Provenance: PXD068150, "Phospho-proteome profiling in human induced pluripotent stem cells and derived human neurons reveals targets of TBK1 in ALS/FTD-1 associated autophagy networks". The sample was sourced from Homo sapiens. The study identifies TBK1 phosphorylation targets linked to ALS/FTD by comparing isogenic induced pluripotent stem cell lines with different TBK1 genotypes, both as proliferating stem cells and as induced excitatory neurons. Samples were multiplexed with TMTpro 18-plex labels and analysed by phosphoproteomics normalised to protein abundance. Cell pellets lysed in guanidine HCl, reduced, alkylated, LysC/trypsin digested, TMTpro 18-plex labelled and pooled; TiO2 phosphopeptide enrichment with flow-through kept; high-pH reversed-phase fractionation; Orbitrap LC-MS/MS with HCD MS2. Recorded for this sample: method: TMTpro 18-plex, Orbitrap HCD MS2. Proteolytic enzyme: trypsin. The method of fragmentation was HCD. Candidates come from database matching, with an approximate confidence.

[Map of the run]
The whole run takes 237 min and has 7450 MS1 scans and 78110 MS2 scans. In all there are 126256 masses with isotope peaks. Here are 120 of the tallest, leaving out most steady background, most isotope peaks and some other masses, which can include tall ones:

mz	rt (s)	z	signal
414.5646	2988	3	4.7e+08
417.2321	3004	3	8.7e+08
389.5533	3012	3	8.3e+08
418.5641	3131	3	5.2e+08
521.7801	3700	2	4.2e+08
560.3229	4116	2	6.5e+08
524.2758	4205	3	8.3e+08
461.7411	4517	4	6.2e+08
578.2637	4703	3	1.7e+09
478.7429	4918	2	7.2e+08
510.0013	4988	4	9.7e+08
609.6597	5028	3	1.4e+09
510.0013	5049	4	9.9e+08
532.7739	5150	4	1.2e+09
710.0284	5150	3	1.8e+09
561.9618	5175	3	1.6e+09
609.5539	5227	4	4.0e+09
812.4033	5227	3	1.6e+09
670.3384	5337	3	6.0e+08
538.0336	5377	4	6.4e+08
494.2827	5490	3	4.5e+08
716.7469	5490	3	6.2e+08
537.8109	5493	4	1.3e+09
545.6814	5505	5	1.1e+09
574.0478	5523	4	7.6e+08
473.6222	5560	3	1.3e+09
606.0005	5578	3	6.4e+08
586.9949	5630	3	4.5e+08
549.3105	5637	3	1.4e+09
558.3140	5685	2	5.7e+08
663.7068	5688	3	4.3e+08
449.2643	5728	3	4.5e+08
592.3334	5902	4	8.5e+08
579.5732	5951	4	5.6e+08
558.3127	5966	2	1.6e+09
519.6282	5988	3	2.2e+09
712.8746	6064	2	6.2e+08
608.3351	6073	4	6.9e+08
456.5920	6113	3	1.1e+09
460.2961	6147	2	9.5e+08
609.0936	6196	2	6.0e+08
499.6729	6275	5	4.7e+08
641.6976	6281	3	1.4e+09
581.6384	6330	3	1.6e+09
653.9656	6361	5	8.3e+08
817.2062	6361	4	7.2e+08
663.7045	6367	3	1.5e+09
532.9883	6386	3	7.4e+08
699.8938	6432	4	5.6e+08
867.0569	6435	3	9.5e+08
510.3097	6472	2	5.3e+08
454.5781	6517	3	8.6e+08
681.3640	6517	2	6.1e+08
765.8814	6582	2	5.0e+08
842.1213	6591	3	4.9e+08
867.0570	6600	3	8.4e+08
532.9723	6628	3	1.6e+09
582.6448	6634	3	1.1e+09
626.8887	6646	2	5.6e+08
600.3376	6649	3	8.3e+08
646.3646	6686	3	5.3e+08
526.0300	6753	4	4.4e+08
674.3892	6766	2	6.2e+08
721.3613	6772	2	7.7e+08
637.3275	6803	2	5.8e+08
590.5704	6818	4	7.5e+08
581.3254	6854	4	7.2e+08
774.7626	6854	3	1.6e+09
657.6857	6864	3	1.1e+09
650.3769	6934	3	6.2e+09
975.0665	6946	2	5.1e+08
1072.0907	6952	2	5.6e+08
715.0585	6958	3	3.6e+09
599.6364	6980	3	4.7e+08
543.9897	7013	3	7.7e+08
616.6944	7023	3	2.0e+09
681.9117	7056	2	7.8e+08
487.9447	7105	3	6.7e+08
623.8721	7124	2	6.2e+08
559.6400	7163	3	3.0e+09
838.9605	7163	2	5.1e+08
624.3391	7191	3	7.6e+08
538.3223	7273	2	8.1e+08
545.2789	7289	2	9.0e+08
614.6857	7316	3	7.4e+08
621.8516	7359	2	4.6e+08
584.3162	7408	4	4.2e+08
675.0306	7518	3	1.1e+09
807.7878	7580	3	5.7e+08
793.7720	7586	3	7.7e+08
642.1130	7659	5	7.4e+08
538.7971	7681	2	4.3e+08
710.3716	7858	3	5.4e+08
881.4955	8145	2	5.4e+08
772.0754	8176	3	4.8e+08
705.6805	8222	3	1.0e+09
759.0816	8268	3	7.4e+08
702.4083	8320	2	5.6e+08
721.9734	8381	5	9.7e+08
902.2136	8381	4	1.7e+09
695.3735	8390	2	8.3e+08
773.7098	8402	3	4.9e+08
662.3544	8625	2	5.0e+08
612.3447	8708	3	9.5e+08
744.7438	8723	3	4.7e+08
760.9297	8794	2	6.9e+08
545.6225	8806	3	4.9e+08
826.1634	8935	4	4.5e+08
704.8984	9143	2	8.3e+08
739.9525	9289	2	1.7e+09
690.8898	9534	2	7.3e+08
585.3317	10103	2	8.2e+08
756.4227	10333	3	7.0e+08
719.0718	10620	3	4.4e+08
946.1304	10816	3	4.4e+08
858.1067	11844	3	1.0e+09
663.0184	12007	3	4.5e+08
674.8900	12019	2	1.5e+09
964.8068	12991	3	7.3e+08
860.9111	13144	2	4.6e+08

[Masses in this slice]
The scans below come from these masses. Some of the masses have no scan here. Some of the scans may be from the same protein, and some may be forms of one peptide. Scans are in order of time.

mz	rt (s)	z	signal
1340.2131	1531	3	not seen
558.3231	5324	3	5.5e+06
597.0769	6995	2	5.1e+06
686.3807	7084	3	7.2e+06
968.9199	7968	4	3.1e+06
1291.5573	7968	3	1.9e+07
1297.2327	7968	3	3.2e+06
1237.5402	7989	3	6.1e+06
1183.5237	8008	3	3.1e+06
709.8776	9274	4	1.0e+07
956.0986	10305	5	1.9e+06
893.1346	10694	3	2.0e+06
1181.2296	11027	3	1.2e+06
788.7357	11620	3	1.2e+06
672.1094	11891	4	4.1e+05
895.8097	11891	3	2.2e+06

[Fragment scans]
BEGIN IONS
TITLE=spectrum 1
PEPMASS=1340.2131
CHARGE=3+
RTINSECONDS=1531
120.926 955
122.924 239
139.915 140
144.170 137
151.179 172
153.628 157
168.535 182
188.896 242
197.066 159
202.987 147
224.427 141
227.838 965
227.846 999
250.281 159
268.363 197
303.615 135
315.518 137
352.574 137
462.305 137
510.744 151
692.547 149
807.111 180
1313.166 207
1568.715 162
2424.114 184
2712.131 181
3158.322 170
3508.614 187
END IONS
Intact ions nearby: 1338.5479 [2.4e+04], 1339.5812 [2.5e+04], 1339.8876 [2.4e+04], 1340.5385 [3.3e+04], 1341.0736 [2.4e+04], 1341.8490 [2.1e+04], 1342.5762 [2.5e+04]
Peptide matches: not identified

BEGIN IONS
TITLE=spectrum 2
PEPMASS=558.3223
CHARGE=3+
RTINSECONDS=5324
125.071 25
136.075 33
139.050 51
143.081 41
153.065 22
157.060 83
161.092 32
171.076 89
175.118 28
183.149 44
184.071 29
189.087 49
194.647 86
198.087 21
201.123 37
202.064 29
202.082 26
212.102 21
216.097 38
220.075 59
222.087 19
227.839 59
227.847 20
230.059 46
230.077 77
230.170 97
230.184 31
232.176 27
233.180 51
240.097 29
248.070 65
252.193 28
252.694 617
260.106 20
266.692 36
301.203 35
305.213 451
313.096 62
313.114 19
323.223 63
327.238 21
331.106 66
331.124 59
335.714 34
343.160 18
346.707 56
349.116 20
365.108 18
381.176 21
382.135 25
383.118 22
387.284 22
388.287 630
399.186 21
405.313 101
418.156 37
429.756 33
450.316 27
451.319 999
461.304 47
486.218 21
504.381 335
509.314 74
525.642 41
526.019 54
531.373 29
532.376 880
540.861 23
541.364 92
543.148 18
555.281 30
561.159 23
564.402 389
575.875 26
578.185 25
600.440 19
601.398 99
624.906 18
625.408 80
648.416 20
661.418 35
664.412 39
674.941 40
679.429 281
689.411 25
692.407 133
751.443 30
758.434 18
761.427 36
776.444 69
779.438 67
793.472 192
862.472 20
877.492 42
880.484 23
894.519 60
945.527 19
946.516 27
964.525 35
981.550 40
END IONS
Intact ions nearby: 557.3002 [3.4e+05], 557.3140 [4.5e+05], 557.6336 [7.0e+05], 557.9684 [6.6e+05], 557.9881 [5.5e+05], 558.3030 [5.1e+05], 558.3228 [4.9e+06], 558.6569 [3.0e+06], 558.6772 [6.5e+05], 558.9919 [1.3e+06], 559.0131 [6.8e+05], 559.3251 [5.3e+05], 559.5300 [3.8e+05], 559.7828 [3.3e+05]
Peptide matches:
  K(tmtpro)VC(cam)STNDLK(tmtpro) - good, 85%
  (tmtpro)-KVC(cam)STNDLK(tmtpro) - speculative, 10%
Source protein: Poly [ADP-ribose] polymerase 1 (PARP1, P09874)
Annotation (best match):
161.092  internal-ST-CO
171.076  internal-ST-H2O
189.087  internal-ST
198.087  internal-TN-H2O
202.082  internal-ND-CO
216.097  internal-TN
220.075  internal-C(cam)S-CO
230.059  internal-C(cam)S-H2O
230.077  internal-ND
248.070  internal-C(cam)S
260.106  internal-VC(cam)
266.692  b2++
305.213  cleaved tag
313.114  internal-TND-H2O
331.106  internal-C(cam)ST-H2O
331.124  internal-TND
343.160  internal-NDL
346.707  b3++
349.116  internal-C(cam)ST
405.313  a1
418.156  internal-STND
451.319  y1
504.381  a2
532.376  b2
555.281  b7++
564.402  y2
661.418  y3-H2O
664.412  a3
679.429  y3
692.407  b3
751.443  a4
761.427  b4-H2O
776.444  y4-NH3
779.438  b4
793.472  y4
862.472  b5-H2O
877.492  y5-NH3
880.484  b5
894.519  y5
964.525  y6-NH3
981.550  y6

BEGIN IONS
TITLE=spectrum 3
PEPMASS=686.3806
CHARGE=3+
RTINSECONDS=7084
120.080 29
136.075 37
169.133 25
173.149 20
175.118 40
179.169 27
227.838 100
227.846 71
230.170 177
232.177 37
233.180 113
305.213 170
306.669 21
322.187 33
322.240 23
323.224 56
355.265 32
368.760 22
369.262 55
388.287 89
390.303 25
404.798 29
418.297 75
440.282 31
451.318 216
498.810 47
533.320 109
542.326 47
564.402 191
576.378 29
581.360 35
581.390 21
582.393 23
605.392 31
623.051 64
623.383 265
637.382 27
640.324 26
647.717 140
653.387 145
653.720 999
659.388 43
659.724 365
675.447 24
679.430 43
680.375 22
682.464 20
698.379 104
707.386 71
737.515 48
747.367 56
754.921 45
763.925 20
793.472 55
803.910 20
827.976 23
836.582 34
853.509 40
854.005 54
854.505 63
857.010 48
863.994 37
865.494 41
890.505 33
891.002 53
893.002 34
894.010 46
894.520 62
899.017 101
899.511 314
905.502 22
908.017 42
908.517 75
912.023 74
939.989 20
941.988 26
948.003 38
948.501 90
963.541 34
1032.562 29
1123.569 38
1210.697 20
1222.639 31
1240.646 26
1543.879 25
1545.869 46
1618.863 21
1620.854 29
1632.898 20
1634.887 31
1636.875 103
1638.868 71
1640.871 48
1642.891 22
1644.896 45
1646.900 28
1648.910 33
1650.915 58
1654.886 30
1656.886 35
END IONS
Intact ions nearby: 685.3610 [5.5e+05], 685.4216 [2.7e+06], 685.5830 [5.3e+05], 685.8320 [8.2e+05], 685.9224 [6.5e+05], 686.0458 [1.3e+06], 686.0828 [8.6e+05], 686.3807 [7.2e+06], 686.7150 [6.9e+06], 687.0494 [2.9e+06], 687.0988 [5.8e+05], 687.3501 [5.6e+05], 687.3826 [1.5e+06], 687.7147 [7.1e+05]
Relative to scan 2, this peptide measures about 384.17 Da heavier. The peaks in common include scan 2's y1, y2, y3, y4 and y5. Moved by the same mass, divided by the ion's charge: that scan's b7++ to 747.367.
Peptide matches:
  (tmtpro)-K(tmtpro)VC(cam)S(ph)TNDLK(tmtpro) - good, 95%
Source protein: Poly [ADP-ribose] polymerase 1 (PARP1, P09874)
Annotation:
305.213  cleaved tag
369.262  b1++
451.318  y1
498.810  b3++
533.320  b4-H3PO4++
564.402  y2
653.720  parent-H3PO4+++
679.430  y3
680.375  parent-H2O+++
698.379  b7-H3PO4++
737.515  b1
747.367  b7++
754.921  b8-H3PO4++
793.472  y4
803.910  b8++
836.582  b2
894.520  y5
963.541  y6-H3PO4
1123.569  y7-H3PO4
1222.639  y8-H3PO4

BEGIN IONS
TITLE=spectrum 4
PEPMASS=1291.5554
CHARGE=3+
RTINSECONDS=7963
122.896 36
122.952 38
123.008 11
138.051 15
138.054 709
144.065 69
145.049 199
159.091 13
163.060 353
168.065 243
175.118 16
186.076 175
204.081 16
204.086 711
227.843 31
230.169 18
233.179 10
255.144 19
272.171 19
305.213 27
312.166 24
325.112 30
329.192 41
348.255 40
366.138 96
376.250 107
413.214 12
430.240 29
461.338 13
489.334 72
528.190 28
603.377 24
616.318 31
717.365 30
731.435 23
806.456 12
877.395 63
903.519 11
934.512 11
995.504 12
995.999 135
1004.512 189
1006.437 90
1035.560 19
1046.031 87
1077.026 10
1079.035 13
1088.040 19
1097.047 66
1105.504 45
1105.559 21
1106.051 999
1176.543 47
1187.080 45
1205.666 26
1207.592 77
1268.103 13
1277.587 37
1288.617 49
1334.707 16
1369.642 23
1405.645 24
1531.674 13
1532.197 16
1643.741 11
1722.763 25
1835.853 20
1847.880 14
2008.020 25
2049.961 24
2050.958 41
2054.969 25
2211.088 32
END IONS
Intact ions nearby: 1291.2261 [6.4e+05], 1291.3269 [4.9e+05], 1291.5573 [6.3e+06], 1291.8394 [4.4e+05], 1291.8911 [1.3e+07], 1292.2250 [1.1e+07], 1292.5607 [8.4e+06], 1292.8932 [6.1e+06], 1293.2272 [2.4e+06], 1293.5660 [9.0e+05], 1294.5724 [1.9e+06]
Peptide matches:
  (tmtpro)-AIN(HexNAc2Hex9)QTAVEC(cam)TWTGPR - good, 90%
Source protein: Sortilin-related receptor (SORL1, Q92673)
Annotation:
138.054  ox HexNAc fragment
144.065  ox HexNAc fragment
159.091  W immonium
168.065  ox HexNAc-2H2O
175.118  y1
186.076  ox HexNAc-H2O
204.086  ox HexNAc
255.144  y2-NH3
272.171  y2
305.213  cleaved tag
312.166  y3-NH3
329.192  y3
348.255  a1
366.138  ox HexHexNAc
376.250  b1
413.214  y4-NH3
430.240  y4
461.338  a2
489.334  b2
528.190  ox Hex2HexNAc
603.377  b3
616.318  y5
717.365  y6
731.435  b4
877.395  y7
903.519  b6
1004.512  Y0++
1006.437  y8
1105.504  y9
1106.051  Y1++
1176.543  y10
1207.592  Y2++
1277.587  y11
1288.617  Y3++
1369.642  Y4++
1405.645  y12
2008.020  Y0
2211.088  Y1

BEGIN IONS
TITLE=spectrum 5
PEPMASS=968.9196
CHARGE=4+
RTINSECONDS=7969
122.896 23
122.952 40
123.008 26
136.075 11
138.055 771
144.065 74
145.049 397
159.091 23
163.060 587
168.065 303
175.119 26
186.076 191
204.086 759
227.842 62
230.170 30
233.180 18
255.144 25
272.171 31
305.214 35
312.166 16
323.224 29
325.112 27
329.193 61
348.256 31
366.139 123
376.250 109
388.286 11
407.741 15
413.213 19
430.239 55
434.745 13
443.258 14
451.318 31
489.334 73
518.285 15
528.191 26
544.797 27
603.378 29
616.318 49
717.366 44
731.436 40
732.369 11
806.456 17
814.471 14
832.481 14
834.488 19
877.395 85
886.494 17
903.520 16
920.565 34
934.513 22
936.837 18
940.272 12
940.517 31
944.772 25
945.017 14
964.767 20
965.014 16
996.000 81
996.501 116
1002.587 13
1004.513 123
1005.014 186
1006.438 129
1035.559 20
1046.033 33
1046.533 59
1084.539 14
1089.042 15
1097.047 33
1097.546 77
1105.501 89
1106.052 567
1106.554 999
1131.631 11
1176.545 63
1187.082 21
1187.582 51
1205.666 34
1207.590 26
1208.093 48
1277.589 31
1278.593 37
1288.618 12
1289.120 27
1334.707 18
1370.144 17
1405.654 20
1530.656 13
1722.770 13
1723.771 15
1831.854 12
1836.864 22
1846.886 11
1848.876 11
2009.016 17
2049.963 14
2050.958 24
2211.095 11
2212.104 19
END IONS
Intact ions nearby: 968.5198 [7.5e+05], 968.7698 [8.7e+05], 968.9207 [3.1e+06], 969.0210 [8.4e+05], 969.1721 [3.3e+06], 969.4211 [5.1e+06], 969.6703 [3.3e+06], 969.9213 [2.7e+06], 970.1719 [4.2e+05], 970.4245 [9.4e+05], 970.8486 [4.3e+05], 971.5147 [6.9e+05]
Peptide matches:
  (tmtpro)-AIN(HexNAc2Hex9)QTAVEC(cam)TWTGPR - good, 90%
Source protein: Sortilin-related receptor (SORL1, Q92673)
Annotation:
138.055  ox HexNAc fragment
144.065  ox HexNAc fragment
159.091  W immonium
168.065  ox HexNAc-2H2O
175.119  y1
186.076  ox HexNAc-H2O
204.086  ox HexNAc
255.144  y2-NH3
272.171  y2
305.214  cleaved tag
312.166  y3-NH3
329.193  y3
348.256  a1
366.139  ox HexHexNAc
376.250  b1
413.213  y4-NH3
430.239  y4
489.334  b2
528.191  ox Hex2HexNAc
603.378  b3
616.318  y5
717.366  y6
731.436  b4
814.471  b5-H2O
832.481  b5
877.395  y7
886.494  b6-NH3
903.520  b6
1002.587  b7
1004.513  Y0++
1005.014  Y0++ M+1
1006.438  y8
1105.501  y9
1106.052  Y1++
1106.554  Y1++ M+1
1131.631  b8
1176.545  y10
1207.590  Y2++
1208.093  Y2++ M+1
1277.589  y11
1278.593  y11 M+1
1288.618  Y3++
1289.120  Y3++ M+1
1405.654  y12
2211.095  Y1
2212.104  Y1 M+1

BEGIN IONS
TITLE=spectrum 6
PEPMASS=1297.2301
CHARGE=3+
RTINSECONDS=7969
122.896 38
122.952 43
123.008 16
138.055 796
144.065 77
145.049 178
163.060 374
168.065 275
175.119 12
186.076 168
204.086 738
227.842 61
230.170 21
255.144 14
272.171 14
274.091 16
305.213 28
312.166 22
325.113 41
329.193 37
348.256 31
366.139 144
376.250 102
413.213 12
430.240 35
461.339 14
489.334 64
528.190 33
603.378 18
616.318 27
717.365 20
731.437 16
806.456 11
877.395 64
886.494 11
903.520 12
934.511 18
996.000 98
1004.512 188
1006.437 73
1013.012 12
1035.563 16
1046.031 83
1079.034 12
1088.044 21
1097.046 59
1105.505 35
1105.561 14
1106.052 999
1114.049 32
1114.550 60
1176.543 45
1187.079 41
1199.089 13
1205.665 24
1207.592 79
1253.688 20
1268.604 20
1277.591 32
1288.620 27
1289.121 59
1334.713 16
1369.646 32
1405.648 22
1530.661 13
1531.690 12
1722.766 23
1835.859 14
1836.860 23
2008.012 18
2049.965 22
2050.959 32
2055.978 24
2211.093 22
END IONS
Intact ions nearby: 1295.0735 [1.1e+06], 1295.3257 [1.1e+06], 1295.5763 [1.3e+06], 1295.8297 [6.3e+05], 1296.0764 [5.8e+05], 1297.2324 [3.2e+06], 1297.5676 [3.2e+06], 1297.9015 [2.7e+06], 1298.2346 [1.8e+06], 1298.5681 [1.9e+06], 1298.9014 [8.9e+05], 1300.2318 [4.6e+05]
Peptide matches:
  (tmtpro)-AINQTAVEC(cam)TWTGPR, glycosylated (about 1882 Da of glycan, composition uncertain) - good, 90%
Source protein: Sortilin-related receptor (SORL1, Q92673)
Annotation:
138.055  ox HexNAc fragment
144.065  ox HexNAc fragment
168.065  ox HexNAc-2H2O
175.119  y1
186.076  ox HexNAc-H2O
204.086  ox HexNAc
255.144  y2-NH3
272.171  y2
274.091  ox NeuAc-H2O
305.213  cleaved tag
312.166  y3-NH3
329.193  y3
348.256  a1
366.139  ox HexHexNAc
376.250  b1
413.213  y4-NH3
430.240  y4
461.339  a2
489.334  b2
528.190  ox Hex2HexNAc
603.378  b3
616.318  y5
717.365  y6
731.437  b4
877.395  y7
886.494  b6-NH3
903.520  b6
1004.512  Y0++
1006.437  y8
1105.505  y9
1106.052  Y1++
1176.543  y10
1207.592  Y2++
1277.591  y11
1288.620  Y3++
1289.121  Y3++ M+1
1369.646  Y4++
1405.648  y12
2008.012  Y0
2211.093  Y1

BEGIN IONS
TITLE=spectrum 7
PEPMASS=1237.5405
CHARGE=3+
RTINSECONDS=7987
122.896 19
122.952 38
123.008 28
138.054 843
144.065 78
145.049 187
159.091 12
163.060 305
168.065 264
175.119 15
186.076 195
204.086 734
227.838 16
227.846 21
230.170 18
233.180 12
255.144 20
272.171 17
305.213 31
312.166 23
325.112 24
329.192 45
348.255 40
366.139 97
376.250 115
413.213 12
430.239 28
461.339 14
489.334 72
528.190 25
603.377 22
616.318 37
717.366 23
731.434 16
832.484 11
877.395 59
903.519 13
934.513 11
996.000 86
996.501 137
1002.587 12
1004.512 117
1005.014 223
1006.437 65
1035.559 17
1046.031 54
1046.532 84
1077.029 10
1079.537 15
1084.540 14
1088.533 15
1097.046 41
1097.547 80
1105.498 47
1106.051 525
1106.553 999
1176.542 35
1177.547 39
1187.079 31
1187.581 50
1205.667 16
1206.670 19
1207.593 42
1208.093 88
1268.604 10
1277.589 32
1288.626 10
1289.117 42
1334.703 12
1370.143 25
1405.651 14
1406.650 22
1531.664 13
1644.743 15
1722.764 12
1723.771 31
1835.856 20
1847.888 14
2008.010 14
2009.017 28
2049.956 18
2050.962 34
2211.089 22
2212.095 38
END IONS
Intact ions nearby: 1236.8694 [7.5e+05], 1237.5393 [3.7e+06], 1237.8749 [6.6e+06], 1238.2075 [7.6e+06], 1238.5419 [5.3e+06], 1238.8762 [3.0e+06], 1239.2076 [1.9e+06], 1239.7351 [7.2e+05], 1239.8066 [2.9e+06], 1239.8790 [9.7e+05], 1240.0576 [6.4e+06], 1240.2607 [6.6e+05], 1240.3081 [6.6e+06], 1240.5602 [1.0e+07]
Peptide matches:
  (tmtpro)-AIN(HexNAc2Hex8)QTAVEC(cam)TWTGPR - good, 90%
Source protein: Sortilin-related receptor (SORL1, Q92673)
Annotation:
138.054  ox HexNAc fragment
144.065  ox HexNAc fragment
159.091  W immonium
168.065  ox HexNAc-2H2O
175.119  y1
186.076  ox HexNAc-H2O
204.086  ox HexNAc
255.144  y2-NH3
272.171  y2
305.213  cleaved tag
312.166  y3-NH3
329.192  y3
348.255  a1
366.139  ox HexHexNAc
376.250  b1
413.213  y4-NH3
430.239  y4
461.339  a2
489.334  b2
528.190  ox Hex2HexNAc
603.377  b3
616.318  y5
717.366  y6
731.434  b4
832.484  b5
877.395  y7
903.519  b6
1002.587  b7
1004.512  Y0++
1005.014  Y0++ M+1
1006.437  y8
1105.498  y9
1106.051  Y1++
1106.553  Y1++ M+1
1176.542  y10
1177.547  y10 M+1
1207.593  Y2++
1208.093  Y2++ M+1
1277.589  y11
1288.626  Y3++
1405.651  y12
1406.650  y12 M+1
2008.010  Y0
2009.017  Y0 M+1
2211.089  Y1
2212.095  Y1 M+1

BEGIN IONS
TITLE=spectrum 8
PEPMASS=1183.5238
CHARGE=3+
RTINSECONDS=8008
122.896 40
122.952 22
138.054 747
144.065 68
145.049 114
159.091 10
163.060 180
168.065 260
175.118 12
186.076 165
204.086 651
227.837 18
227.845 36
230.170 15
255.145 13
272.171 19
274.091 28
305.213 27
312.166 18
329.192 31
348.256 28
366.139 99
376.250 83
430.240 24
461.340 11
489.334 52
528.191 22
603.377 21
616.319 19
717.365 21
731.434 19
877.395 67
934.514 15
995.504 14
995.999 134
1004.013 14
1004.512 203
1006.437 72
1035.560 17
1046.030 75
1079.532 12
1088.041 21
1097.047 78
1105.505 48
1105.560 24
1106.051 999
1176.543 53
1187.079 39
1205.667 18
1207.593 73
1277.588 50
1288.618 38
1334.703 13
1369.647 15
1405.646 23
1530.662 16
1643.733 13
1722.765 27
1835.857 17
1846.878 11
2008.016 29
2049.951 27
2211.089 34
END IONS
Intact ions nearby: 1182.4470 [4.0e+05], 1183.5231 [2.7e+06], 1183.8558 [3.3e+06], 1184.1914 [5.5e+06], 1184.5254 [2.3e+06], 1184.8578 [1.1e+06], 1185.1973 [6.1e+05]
Peptide matches:
  (tmtpro)-AIN(HexNAc2Hex7)QTAVEC(cam)TWTGPR - good, 90%
Source protein: Sortilin-related receptor (SORL1, Q92673)
Annotation:
138.054  ox HexNAc fragment
144.065  ox HexNAc fragment
159.091  W immonium
168.065  ox HexNAc-2H2O
175.118  y1
186.076  ox HexNAc-H2O
204.086  ox HexNAc
255.145  y2-NH3
272.171  y2
305.213  cleaved tag
312.166  y3-NH3
329.192  y3
348.256  a1
366.139  ox HexHexNAc
376.250  b1
430.240  y4
461.340  a2
489.334  b2
528.191  ox Hex2HexNAc
603.377  b3
616.319  y5
717.365  y6
731.434  b4
877.395  y7
1004.512  Y0++
1006.437  y8
1105.505  y9
1106.051  Y1++
1176.543  y10
1207.593  Y2++
1277.588  y11
1288.618  Y3++
1369.647  Y4++
1405.646  y12
2008.016  Y0
2211.089  Y1

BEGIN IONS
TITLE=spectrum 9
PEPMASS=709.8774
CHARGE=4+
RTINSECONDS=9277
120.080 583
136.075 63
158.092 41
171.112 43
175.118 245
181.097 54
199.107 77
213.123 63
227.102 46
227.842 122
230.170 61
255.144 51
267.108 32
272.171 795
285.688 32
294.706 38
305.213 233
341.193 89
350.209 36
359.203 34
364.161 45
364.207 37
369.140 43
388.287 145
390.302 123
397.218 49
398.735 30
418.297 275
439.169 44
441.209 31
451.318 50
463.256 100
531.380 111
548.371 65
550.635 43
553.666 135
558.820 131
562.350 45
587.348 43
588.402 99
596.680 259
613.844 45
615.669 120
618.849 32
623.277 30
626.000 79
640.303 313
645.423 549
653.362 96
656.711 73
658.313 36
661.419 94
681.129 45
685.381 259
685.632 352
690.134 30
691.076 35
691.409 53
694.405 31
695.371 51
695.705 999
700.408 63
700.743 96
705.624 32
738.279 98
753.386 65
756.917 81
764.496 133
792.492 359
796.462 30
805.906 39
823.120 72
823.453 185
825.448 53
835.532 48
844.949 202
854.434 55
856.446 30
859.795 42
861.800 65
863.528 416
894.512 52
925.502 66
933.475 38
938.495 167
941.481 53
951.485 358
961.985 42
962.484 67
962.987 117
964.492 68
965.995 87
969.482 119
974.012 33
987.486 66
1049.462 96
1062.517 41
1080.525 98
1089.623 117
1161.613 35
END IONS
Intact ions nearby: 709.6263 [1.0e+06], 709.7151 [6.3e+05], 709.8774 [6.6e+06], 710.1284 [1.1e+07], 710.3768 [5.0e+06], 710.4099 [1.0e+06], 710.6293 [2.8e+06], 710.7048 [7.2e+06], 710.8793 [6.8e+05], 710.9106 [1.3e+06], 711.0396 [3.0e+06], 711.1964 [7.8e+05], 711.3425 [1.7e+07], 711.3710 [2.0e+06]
Peptide matches:
  (tmtpro)-ILGGFAPEHK(tmtpro)EPTLPSDS(ph)PR - good, 95%
Source protein: Non-receptor tyrosine-protein kinase TNK1 (TNK1, Q13470)
Annotation:
120.080  F immonium
158.092  y1-NH3
171.112  internal-LG
175.118  y1
181.097  internal-PT-H2O
199.107  internal-PT
227.102  internal-PE
255.144  y2-NH3
267.108  internal-EH
272.171  y2
305.213  cleaved tag
341.193  y3-H3PO4
364.161  internal-PEH
390.302  a1
418.297  b1
439.169  y3
531.380  b2
553.666  b10+++
562.350  internal-K(tmtpro)E
588.402  b3
596.680  b11+++
613.844  b9++
640.303  y6-H3PO4
645.423  b4
685.381  parent-H3PO4++++
685.632  parent-H3PO4++++ M+1
700.408  b14+++
700.743  b14+++ M+1
705.624  parent-NH3++++
738.279  y6
753.386  y7-H3PO4
756.917  y11-H3PO4++
764.496  a5
792.492  b5
796.462  internal-PEHK(tmtpro)
805.906  y11++
825.448  y12-H3PO4++
835.532  a6
854.434  y8-H3PO4
863.528  b6
894.512  b11++
925.502  internal-PEHK(tmtpro)E
938.495  y14-H3PO4++
951.485  y9-H3PO4
974.012  y15-H3PO4++
987.486  y14++
1049.462  y9
1080.525  y10-H3PO4
1089.623  b8

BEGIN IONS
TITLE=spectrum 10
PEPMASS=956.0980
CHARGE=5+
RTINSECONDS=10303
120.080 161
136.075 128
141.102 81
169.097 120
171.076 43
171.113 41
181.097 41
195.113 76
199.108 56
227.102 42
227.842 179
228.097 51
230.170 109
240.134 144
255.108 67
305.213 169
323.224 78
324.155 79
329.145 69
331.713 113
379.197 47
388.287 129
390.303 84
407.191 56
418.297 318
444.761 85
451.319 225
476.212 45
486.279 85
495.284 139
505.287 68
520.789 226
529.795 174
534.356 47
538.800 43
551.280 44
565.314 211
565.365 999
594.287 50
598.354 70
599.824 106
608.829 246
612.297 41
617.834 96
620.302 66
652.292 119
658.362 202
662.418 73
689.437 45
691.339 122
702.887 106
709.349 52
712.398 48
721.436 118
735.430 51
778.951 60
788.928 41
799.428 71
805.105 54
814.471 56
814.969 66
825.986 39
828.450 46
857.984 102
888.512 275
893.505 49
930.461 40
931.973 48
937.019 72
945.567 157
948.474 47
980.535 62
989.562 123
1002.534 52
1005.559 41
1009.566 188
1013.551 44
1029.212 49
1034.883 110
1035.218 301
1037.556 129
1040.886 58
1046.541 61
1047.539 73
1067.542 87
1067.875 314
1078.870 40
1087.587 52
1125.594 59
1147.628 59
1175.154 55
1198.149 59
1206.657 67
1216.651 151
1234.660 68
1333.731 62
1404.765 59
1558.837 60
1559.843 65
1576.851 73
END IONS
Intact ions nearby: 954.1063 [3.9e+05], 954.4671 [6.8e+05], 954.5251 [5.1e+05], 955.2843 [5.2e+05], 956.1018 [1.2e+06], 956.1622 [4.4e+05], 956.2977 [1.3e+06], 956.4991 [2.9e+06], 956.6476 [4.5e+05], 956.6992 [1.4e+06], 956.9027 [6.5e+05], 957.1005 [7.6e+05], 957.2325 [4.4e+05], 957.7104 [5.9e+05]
Peptide matches:
  (tmtpro)-IFPPETSASVAATPPPS(ph)TASAPAAVNSSASADK(tmtpro)PLSNM(ox)K(tmtpro) - speculative, 35%
  (tmtpro)-IFPPETSASVAATPPPSTAS(ph)APAAVNSSASADK(tmtpro)PLSNM(ox)K(tmtpro) - speculative, 30%
  (tmtpro)-IFPPETSASVAATPPPST(ph)ASAPAAVNSSASADK(tmtpro)PLSNM(ox)K(tmtpro) - speculative, 15%
  (tmtpro)-IFPPETSASVAAT(ph)PPPSTASAPAAVNSSASADK(tmtpro)PLSNM(ox)K(tmtpro) - speculative, 15%
Source protein: Poly [ADP-ribose] polymerase 1 (PARP1, P09874)
Annotation (best match):
120.080  F immonium
141.102  internal-AP-CO
169.097  internal-AP
171.113  internal-VA
181.097  internal-TP-H2O
195.113  internal-PP
199.108  internal-TP
227.102  internal-PE
240.134  internal-APA
305.213  cleaved tag
324.155  internal-PPE
390.303  a1
418.297  b1
451.319  y1
505.287  y6++
534.356  y2-CH4SO
565.365  b2
598.354  y2
662.418  b3
689.437  y7-CH4SO++
712.398  y3
721.436  y7++
735.430  y4-CH4SO
778.951  y8++
799.428  y4
814.471  y9++
814.969  y9++ M+1
825.986  y10-CH4SO++
828.450  y19+++
857.984  y10++
888.512  b5
893.505  y11++
937.019  y12++
945.567  y6-CH4SO
980.535  y13++
989.562  b6
1005.559  y14-CH4SO++
1009.566  y6
1037.556  y14++
1067.542  y26+++
1067.875  y26+++ M+1
1147.628  b8
1198.149  y18-NH3++
1206.657  y18++
1216.651  b9-H2O
1234.660  b9
1333.731  b10
1404.765  b11
1558.837  b13-H2O
1559.843  b13-H2O M+1
1576.851  b13

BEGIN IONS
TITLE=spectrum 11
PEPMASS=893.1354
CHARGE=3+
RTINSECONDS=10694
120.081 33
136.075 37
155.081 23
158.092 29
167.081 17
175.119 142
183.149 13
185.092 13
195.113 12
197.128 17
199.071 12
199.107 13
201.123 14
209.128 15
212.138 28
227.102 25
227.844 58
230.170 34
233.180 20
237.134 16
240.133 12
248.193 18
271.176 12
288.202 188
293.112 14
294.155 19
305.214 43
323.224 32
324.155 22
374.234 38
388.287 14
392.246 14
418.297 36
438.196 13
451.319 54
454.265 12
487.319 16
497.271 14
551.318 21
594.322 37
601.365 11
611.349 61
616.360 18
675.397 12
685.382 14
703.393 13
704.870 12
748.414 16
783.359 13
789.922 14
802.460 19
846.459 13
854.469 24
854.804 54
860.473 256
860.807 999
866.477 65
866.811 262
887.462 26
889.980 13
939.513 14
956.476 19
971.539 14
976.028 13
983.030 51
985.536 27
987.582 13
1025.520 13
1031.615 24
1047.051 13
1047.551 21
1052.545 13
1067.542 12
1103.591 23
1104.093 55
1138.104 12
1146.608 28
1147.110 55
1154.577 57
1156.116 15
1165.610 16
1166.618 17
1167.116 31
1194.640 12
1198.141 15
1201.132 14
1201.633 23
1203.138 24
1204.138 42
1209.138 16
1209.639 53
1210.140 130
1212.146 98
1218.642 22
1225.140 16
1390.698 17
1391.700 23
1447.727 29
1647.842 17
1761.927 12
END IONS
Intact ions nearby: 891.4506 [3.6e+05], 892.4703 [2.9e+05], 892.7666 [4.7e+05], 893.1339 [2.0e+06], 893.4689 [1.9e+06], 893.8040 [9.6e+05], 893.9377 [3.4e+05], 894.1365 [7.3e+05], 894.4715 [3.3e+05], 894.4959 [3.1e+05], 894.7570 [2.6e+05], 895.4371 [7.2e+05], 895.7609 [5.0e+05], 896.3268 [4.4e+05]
Peptide matches:
  (tmtpro)-S(ph)LESVLSLGPRPTGGGSSPPEIR - good, 95%
  (tmtpro)-SLES(ph)VLSLGPRPTGGGSSPPEIR - speculative, 5%
Source protein: Non-receptor tyrosine-protein kinase TNK1 (TNK1, Q13470)
Annotation (best match):
158.092  y1-NH3
175.119  y1
209.128  y3++
271.176  y2-NH3
288.202  y2
305.214  cleaved tag
324.155  internal-PPE
487.319  b2-H3PO4
497.271  y4-NH3
594.322  y5-NH3
611.349  y5
616.360  b3-H3PO4
703.393  b4-H3PO4
783.359  b4-H2O
802.460  b5-H3PO4
860.473  parent-H3PO4+++
887.462  parent-NH3+++
956.476  y10
1025.520  b18-NH3++
1047.051  y21++
1047.551  y21++ M+1
1103.591  y22++
1104.093  y22++ M+1
1146.608  b21-H3PO4++
1147.110  b21-H3PO4++ M+1
1154.577  y12
1390.698  y14-NH3
1391.700  y14-NH3 M+1
1447.727  y15-NH3
1647.842  y17-NH3

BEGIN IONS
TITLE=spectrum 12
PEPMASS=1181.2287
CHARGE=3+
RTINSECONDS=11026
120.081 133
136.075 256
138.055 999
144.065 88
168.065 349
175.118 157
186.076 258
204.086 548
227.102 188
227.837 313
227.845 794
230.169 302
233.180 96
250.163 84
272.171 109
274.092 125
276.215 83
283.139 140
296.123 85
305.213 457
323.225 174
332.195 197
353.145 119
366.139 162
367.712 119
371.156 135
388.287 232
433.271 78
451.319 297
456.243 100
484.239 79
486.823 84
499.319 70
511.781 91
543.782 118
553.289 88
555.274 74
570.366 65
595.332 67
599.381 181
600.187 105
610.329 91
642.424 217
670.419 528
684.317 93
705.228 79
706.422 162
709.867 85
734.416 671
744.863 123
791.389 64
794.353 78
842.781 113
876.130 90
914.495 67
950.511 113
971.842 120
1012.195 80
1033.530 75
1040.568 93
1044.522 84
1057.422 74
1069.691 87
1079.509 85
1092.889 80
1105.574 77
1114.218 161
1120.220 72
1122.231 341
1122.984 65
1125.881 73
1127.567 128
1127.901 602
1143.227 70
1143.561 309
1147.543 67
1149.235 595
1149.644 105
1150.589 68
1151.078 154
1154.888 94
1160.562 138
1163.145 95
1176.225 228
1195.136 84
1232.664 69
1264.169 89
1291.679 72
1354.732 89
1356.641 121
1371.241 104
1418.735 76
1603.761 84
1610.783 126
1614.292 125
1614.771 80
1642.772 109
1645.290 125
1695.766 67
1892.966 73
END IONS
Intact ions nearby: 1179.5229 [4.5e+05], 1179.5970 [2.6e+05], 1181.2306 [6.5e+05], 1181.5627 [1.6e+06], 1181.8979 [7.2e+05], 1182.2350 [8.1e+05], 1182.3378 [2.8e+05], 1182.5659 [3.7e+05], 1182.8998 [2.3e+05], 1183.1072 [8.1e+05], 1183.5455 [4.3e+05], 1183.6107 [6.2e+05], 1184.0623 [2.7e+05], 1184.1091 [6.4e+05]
Peptide matches: no peptide assigned

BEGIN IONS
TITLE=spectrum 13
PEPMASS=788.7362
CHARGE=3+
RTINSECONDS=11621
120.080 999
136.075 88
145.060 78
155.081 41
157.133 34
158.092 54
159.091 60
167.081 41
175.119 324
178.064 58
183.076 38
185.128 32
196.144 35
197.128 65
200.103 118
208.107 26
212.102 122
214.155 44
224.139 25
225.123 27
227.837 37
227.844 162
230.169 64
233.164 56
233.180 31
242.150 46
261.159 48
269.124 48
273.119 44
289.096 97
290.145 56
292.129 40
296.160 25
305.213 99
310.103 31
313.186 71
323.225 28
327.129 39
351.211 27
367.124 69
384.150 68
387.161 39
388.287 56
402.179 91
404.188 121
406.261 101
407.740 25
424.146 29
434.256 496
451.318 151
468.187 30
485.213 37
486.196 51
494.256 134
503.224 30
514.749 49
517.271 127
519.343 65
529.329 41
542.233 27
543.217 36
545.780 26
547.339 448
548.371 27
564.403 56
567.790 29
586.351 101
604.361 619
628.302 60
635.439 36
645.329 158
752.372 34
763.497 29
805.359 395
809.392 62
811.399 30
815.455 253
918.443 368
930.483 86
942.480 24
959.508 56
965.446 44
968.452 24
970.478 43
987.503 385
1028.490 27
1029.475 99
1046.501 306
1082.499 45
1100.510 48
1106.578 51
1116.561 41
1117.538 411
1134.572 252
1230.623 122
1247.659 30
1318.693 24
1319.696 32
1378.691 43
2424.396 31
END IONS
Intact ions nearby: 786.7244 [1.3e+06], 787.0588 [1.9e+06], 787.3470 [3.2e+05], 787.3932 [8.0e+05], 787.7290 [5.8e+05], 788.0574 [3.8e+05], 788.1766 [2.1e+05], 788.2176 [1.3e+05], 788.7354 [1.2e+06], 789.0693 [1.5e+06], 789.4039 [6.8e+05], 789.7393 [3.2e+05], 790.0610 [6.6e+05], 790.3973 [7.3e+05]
Peptide matches:
  (tmtpro)-EIGPNDGFLAQLC(cam)QLNDR - firm, 99%
Source protein: Dual specificity protein phosphatase 3 (DUSP3, P51452)
Annotation:
120.080  F immonium
155.081  internal-GP
157.133  internal-LA-CO
158.092  y1-NH3
175.119  y1
185.128  internal-LA
200.103  internal-AQ
212.102  internal-PN
214.155  internal-QL-CO
233.164  internal-FL-CO
242.150  internal-QL
261.159  internal-FL
269.124  internal-GPN
273.119  y2-NH3
289.096  internal-C(cam)Q
290.145  y2
305.213  cleaved tag
313.186  internal-LAQ
327.129  internal-PND
384.150  internal-GPND
387.161  y3-NH3
402.179  internal-QLC(cam)
404.188  y3
406.261  a1
434.256  b1
514.749  y8-H2O++
517.271  y4
519.343  a2
529.329  b2-H2O
547.339  b2
586.351  b3-H2O
604.361  b3
628.302  y5-NH3
645.329  y5
805.359  y6
815.455  b5
918.443  y7
930.483  b6
959.508  a7
970.478  b7-NH3
987.503  b7
1028.490  y8-H2O
1029.475  y8-NH3
1046.501  y8
1100.510  y9-NH3
1106.578  a8
1116.561  b8-H2O
1117.538  y9
1134.572  b8
1230.623  y10
1247.659  b9
1318.693  b10
1319.696  b10 M+1

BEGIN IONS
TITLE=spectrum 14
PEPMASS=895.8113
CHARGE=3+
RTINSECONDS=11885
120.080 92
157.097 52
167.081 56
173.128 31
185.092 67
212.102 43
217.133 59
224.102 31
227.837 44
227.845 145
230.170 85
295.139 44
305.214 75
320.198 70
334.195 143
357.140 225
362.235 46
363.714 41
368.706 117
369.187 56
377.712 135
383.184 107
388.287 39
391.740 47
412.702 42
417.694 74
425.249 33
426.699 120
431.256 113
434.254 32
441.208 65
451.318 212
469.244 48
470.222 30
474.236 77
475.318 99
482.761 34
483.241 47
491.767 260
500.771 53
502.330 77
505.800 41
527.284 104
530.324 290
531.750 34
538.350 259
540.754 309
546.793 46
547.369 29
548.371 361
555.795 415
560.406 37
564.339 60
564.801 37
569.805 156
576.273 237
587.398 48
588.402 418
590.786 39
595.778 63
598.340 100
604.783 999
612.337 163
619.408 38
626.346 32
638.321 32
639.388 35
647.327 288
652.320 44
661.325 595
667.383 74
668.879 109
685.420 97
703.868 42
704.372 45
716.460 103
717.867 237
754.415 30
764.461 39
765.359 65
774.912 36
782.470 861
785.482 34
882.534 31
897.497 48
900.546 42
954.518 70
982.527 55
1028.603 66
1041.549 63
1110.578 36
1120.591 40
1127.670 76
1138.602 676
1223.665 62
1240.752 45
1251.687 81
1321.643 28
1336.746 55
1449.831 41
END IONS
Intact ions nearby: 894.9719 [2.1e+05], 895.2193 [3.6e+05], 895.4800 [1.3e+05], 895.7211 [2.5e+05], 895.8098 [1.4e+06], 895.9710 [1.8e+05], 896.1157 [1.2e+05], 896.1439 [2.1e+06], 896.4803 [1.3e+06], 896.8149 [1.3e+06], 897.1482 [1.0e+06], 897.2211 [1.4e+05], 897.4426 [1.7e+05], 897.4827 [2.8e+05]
Peptide matches:
  (tmtpro)-GS(ph)VHSLDAGLLLPSGDPFSK(tmtpro) - firm, 99%
Source protein: Rab GTPase-binding effector protein 1 (RABEP1, Q15276)
Annotation:
120.080  F immonium
157.097  internal-PS-CO
167.081  internal-PS-H2O
185.092  internal-PS
305.214  cleaved tag
334.195  b4-H3PO4++
357.140  internal-PSGD
362.235  b1
377.712  b5-H3PO4++
383.184  b4++
391.740  y4++
417.694  b5-H2O++
426.699  b5++
431.256  b2-H3PO4
434.254  b6-H3PO4++
451.318  y1
474.236  b6-H2O++
483.241  b6++
491.767  b7-H3PO4++
527.284  b8-H3PO4++
530.324  b3-H3PO4
531.750  b7-H2O++
538.350  y2
540.754  b7++
555.795  b9-H3PO4++
569.805  y8++
576.273  b8++
595.778  b9-H2O++
604.783  b9++
612.337  b10-H3PO4++
626.346  y9++
652.320  b10-H2O++
661.325  b10++
667.383  b4-H3PO4
668.879  b11-H3PO4++
685.420  y3
717.867  b11++
754.415  b5-H3PO4
764.461  y4-H2O
765.359  b4
782.470  y4
897.497  y5
954.518  y6
982.527  b7-H3PO4
1041.549  y7
1110.578  b9-H3PO4
1120.591  y8-H2O
1138.602  y8
1223.665  b10-H3PO4
1251.687  y9
1321.643  b10
1336.746  b11-H3PO4
1449.831  b12-H3PO4

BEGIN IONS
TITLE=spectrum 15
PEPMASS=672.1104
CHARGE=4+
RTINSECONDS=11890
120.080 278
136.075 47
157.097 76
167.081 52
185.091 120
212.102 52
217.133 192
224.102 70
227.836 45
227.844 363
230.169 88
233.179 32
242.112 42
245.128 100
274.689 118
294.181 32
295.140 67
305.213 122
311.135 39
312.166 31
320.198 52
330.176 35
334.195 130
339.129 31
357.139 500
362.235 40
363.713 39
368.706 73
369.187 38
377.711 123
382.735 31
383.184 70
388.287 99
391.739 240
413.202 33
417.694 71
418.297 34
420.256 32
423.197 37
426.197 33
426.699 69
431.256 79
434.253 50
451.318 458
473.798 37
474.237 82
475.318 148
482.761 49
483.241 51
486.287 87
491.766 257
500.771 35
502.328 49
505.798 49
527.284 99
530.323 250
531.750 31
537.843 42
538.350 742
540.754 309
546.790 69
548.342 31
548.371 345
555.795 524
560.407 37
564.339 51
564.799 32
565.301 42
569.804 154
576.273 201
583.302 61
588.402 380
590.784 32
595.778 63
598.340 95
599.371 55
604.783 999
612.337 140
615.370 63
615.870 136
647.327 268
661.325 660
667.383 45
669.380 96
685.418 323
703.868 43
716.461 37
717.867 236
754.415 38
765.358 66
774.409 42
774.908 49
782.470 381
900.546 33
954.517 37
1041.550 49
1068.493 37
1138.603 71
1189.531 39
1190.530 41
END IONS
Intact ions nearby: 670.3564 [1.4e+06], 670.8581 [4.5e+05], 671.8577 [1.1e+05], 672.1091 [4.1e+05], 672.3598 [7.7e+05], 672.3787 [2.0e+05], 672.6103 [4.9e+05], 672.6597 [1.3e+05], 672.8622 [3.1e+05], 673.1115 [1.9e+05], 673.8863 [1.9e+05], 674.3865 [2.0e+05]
The same neutral mass as scan 14, in a different charge state and at about the same time. The peaks in common include that scan's y2, y3, y4, y4++, y6, y7, y8 and y8++.
Peptide matches:
  (tmtpro)-GS(ph)VHSLDAGLLLPSGDPFSK(tmtpro) - firm, 99%
Source protein: Rab GTPase-binding effector protein 1 (RABEP1, Q15276)
Annotation:
120.080  F immonium
157.097  internal-PS-CO
167.081  internal-PS-H2O
185.091  internal-PS
217.133  internal-PF-CO
224.102  internal-PSG-H2O
242.112  internal-PSG
245.128  internal-PF
305.213  cleaved tag
334.195  b4-H3PO4++
357.139  internal-PSGD
362.235  b1
377.711  b5-H3PO4++
382.735  y4-H2O++
383.184  b4++
391.739  y4++
417.694  b5-H2O++
426.699  b5++
431.256  b2-H3PO4
434.253  b6-H3PO4++
451.318  y1
474.237  b6-H2O++
483.241  b6++
491.766  b7-H3PO4++
527.284  b8-H3PO4++
530.323  b3-H3PO4
531.750  b7-H2O++
538.350  y2
540.754  b7++
555.795  b9-H3PO4++
569.804  y8++
576.273  b8++
595.778  b9-H2O++
604.783  b9++
612.337  b10-H3PO4++
661.325  b10++
667.383  b4-H3PO4
685.418  y3
717.867  b11++
754.415  b5-H3PO4
765.358  b4
774.409  b12++
774.908  b12++ M+1
782.470  y4
954.517  y6
1041.550  y7
1138.603  y8

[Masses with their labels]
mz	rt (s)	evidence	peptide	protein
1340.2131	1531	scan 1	unknown	-
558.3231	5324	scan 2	K(tmtpro)VC(cam)STNDLK(tmtpro) (site uncertain)	PARP1
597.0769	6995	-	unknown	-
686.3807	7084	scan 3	(tmtpro)-K(tmtpro)VC(cam)S(ph)TNDLK(tmtpro)	PARP1
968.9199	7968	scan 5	(tmtpro)-AIN(HexNAc2Hex9)QTAVEC(cam)TWTGPR	SORL1
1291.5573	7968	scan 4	(tmtpro)-AIN(HexNAc2Hex9)QTAVEC(cam)TWTGPR	SORL1
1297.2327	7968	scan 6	(tmtpro)-AINQTAVEC(cam)TWTGPR plus an N-glycan near 1882 Da; its composition is open	SORL1
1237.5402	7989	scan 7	(tmtpro)-AIN(HexNAc2Hex8)QTAVEC(cam)TWTGPR	SORL1
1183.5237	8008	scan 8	(tmtpro)-AIN(HexNAc2Hex7)QTAVEC(cam)TWTGPR	SORL1
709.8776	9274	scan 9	(tmtpro)-ILGGFAPEHK(tmtpro)EPTLPSDS(ph)PR	TNK1
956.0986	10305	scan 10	(tmtpro)-IFPPETSASVAATPPPS(ph)TASAPAAVNSSASADK(tmtpro)PLSNM(ox)K(tmtpro) (site uncertain)	PARP1
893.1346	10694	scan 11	(tmtpro)-S(ph)LESVLSLGPRPTGGGSSPPEIR (site uncertain)	TNK1
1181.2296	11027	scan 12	unknown	-
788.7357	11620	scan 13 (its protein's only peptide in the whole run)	(tmtpro)-EIGPNDGFLAQLC(cam)QLNDR	DUSP3 (rests on one peptide)
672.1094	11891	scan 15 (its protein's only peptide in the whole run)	(tmtpro)-GS(ph)VHSLDAGLLLPSGDPFSK(tmtpro)	RABEP1 (rests on one peptide)
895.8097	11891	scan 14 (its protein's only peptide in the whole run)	(tmtpro)-GS(ph)VHSLDAGLLLPSGDPFSK(tmtpro)	RABEP1 (rests on one peptide)

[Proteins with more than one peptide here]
- Scans 2, 3 and 10: 2 peptides of Poly [ADP-ribose] polymerase 1 (PARP1, P09874). These scans cover residues 254-262 and 356-394 of its 1014 residues.
- Scans 9 and 11: 2 peptides of Non-receptor tyrosine-protein kinase TNK1 (TNK1, Q13470). These scans cover residues 79-98 and 502-524 of its 666 residues.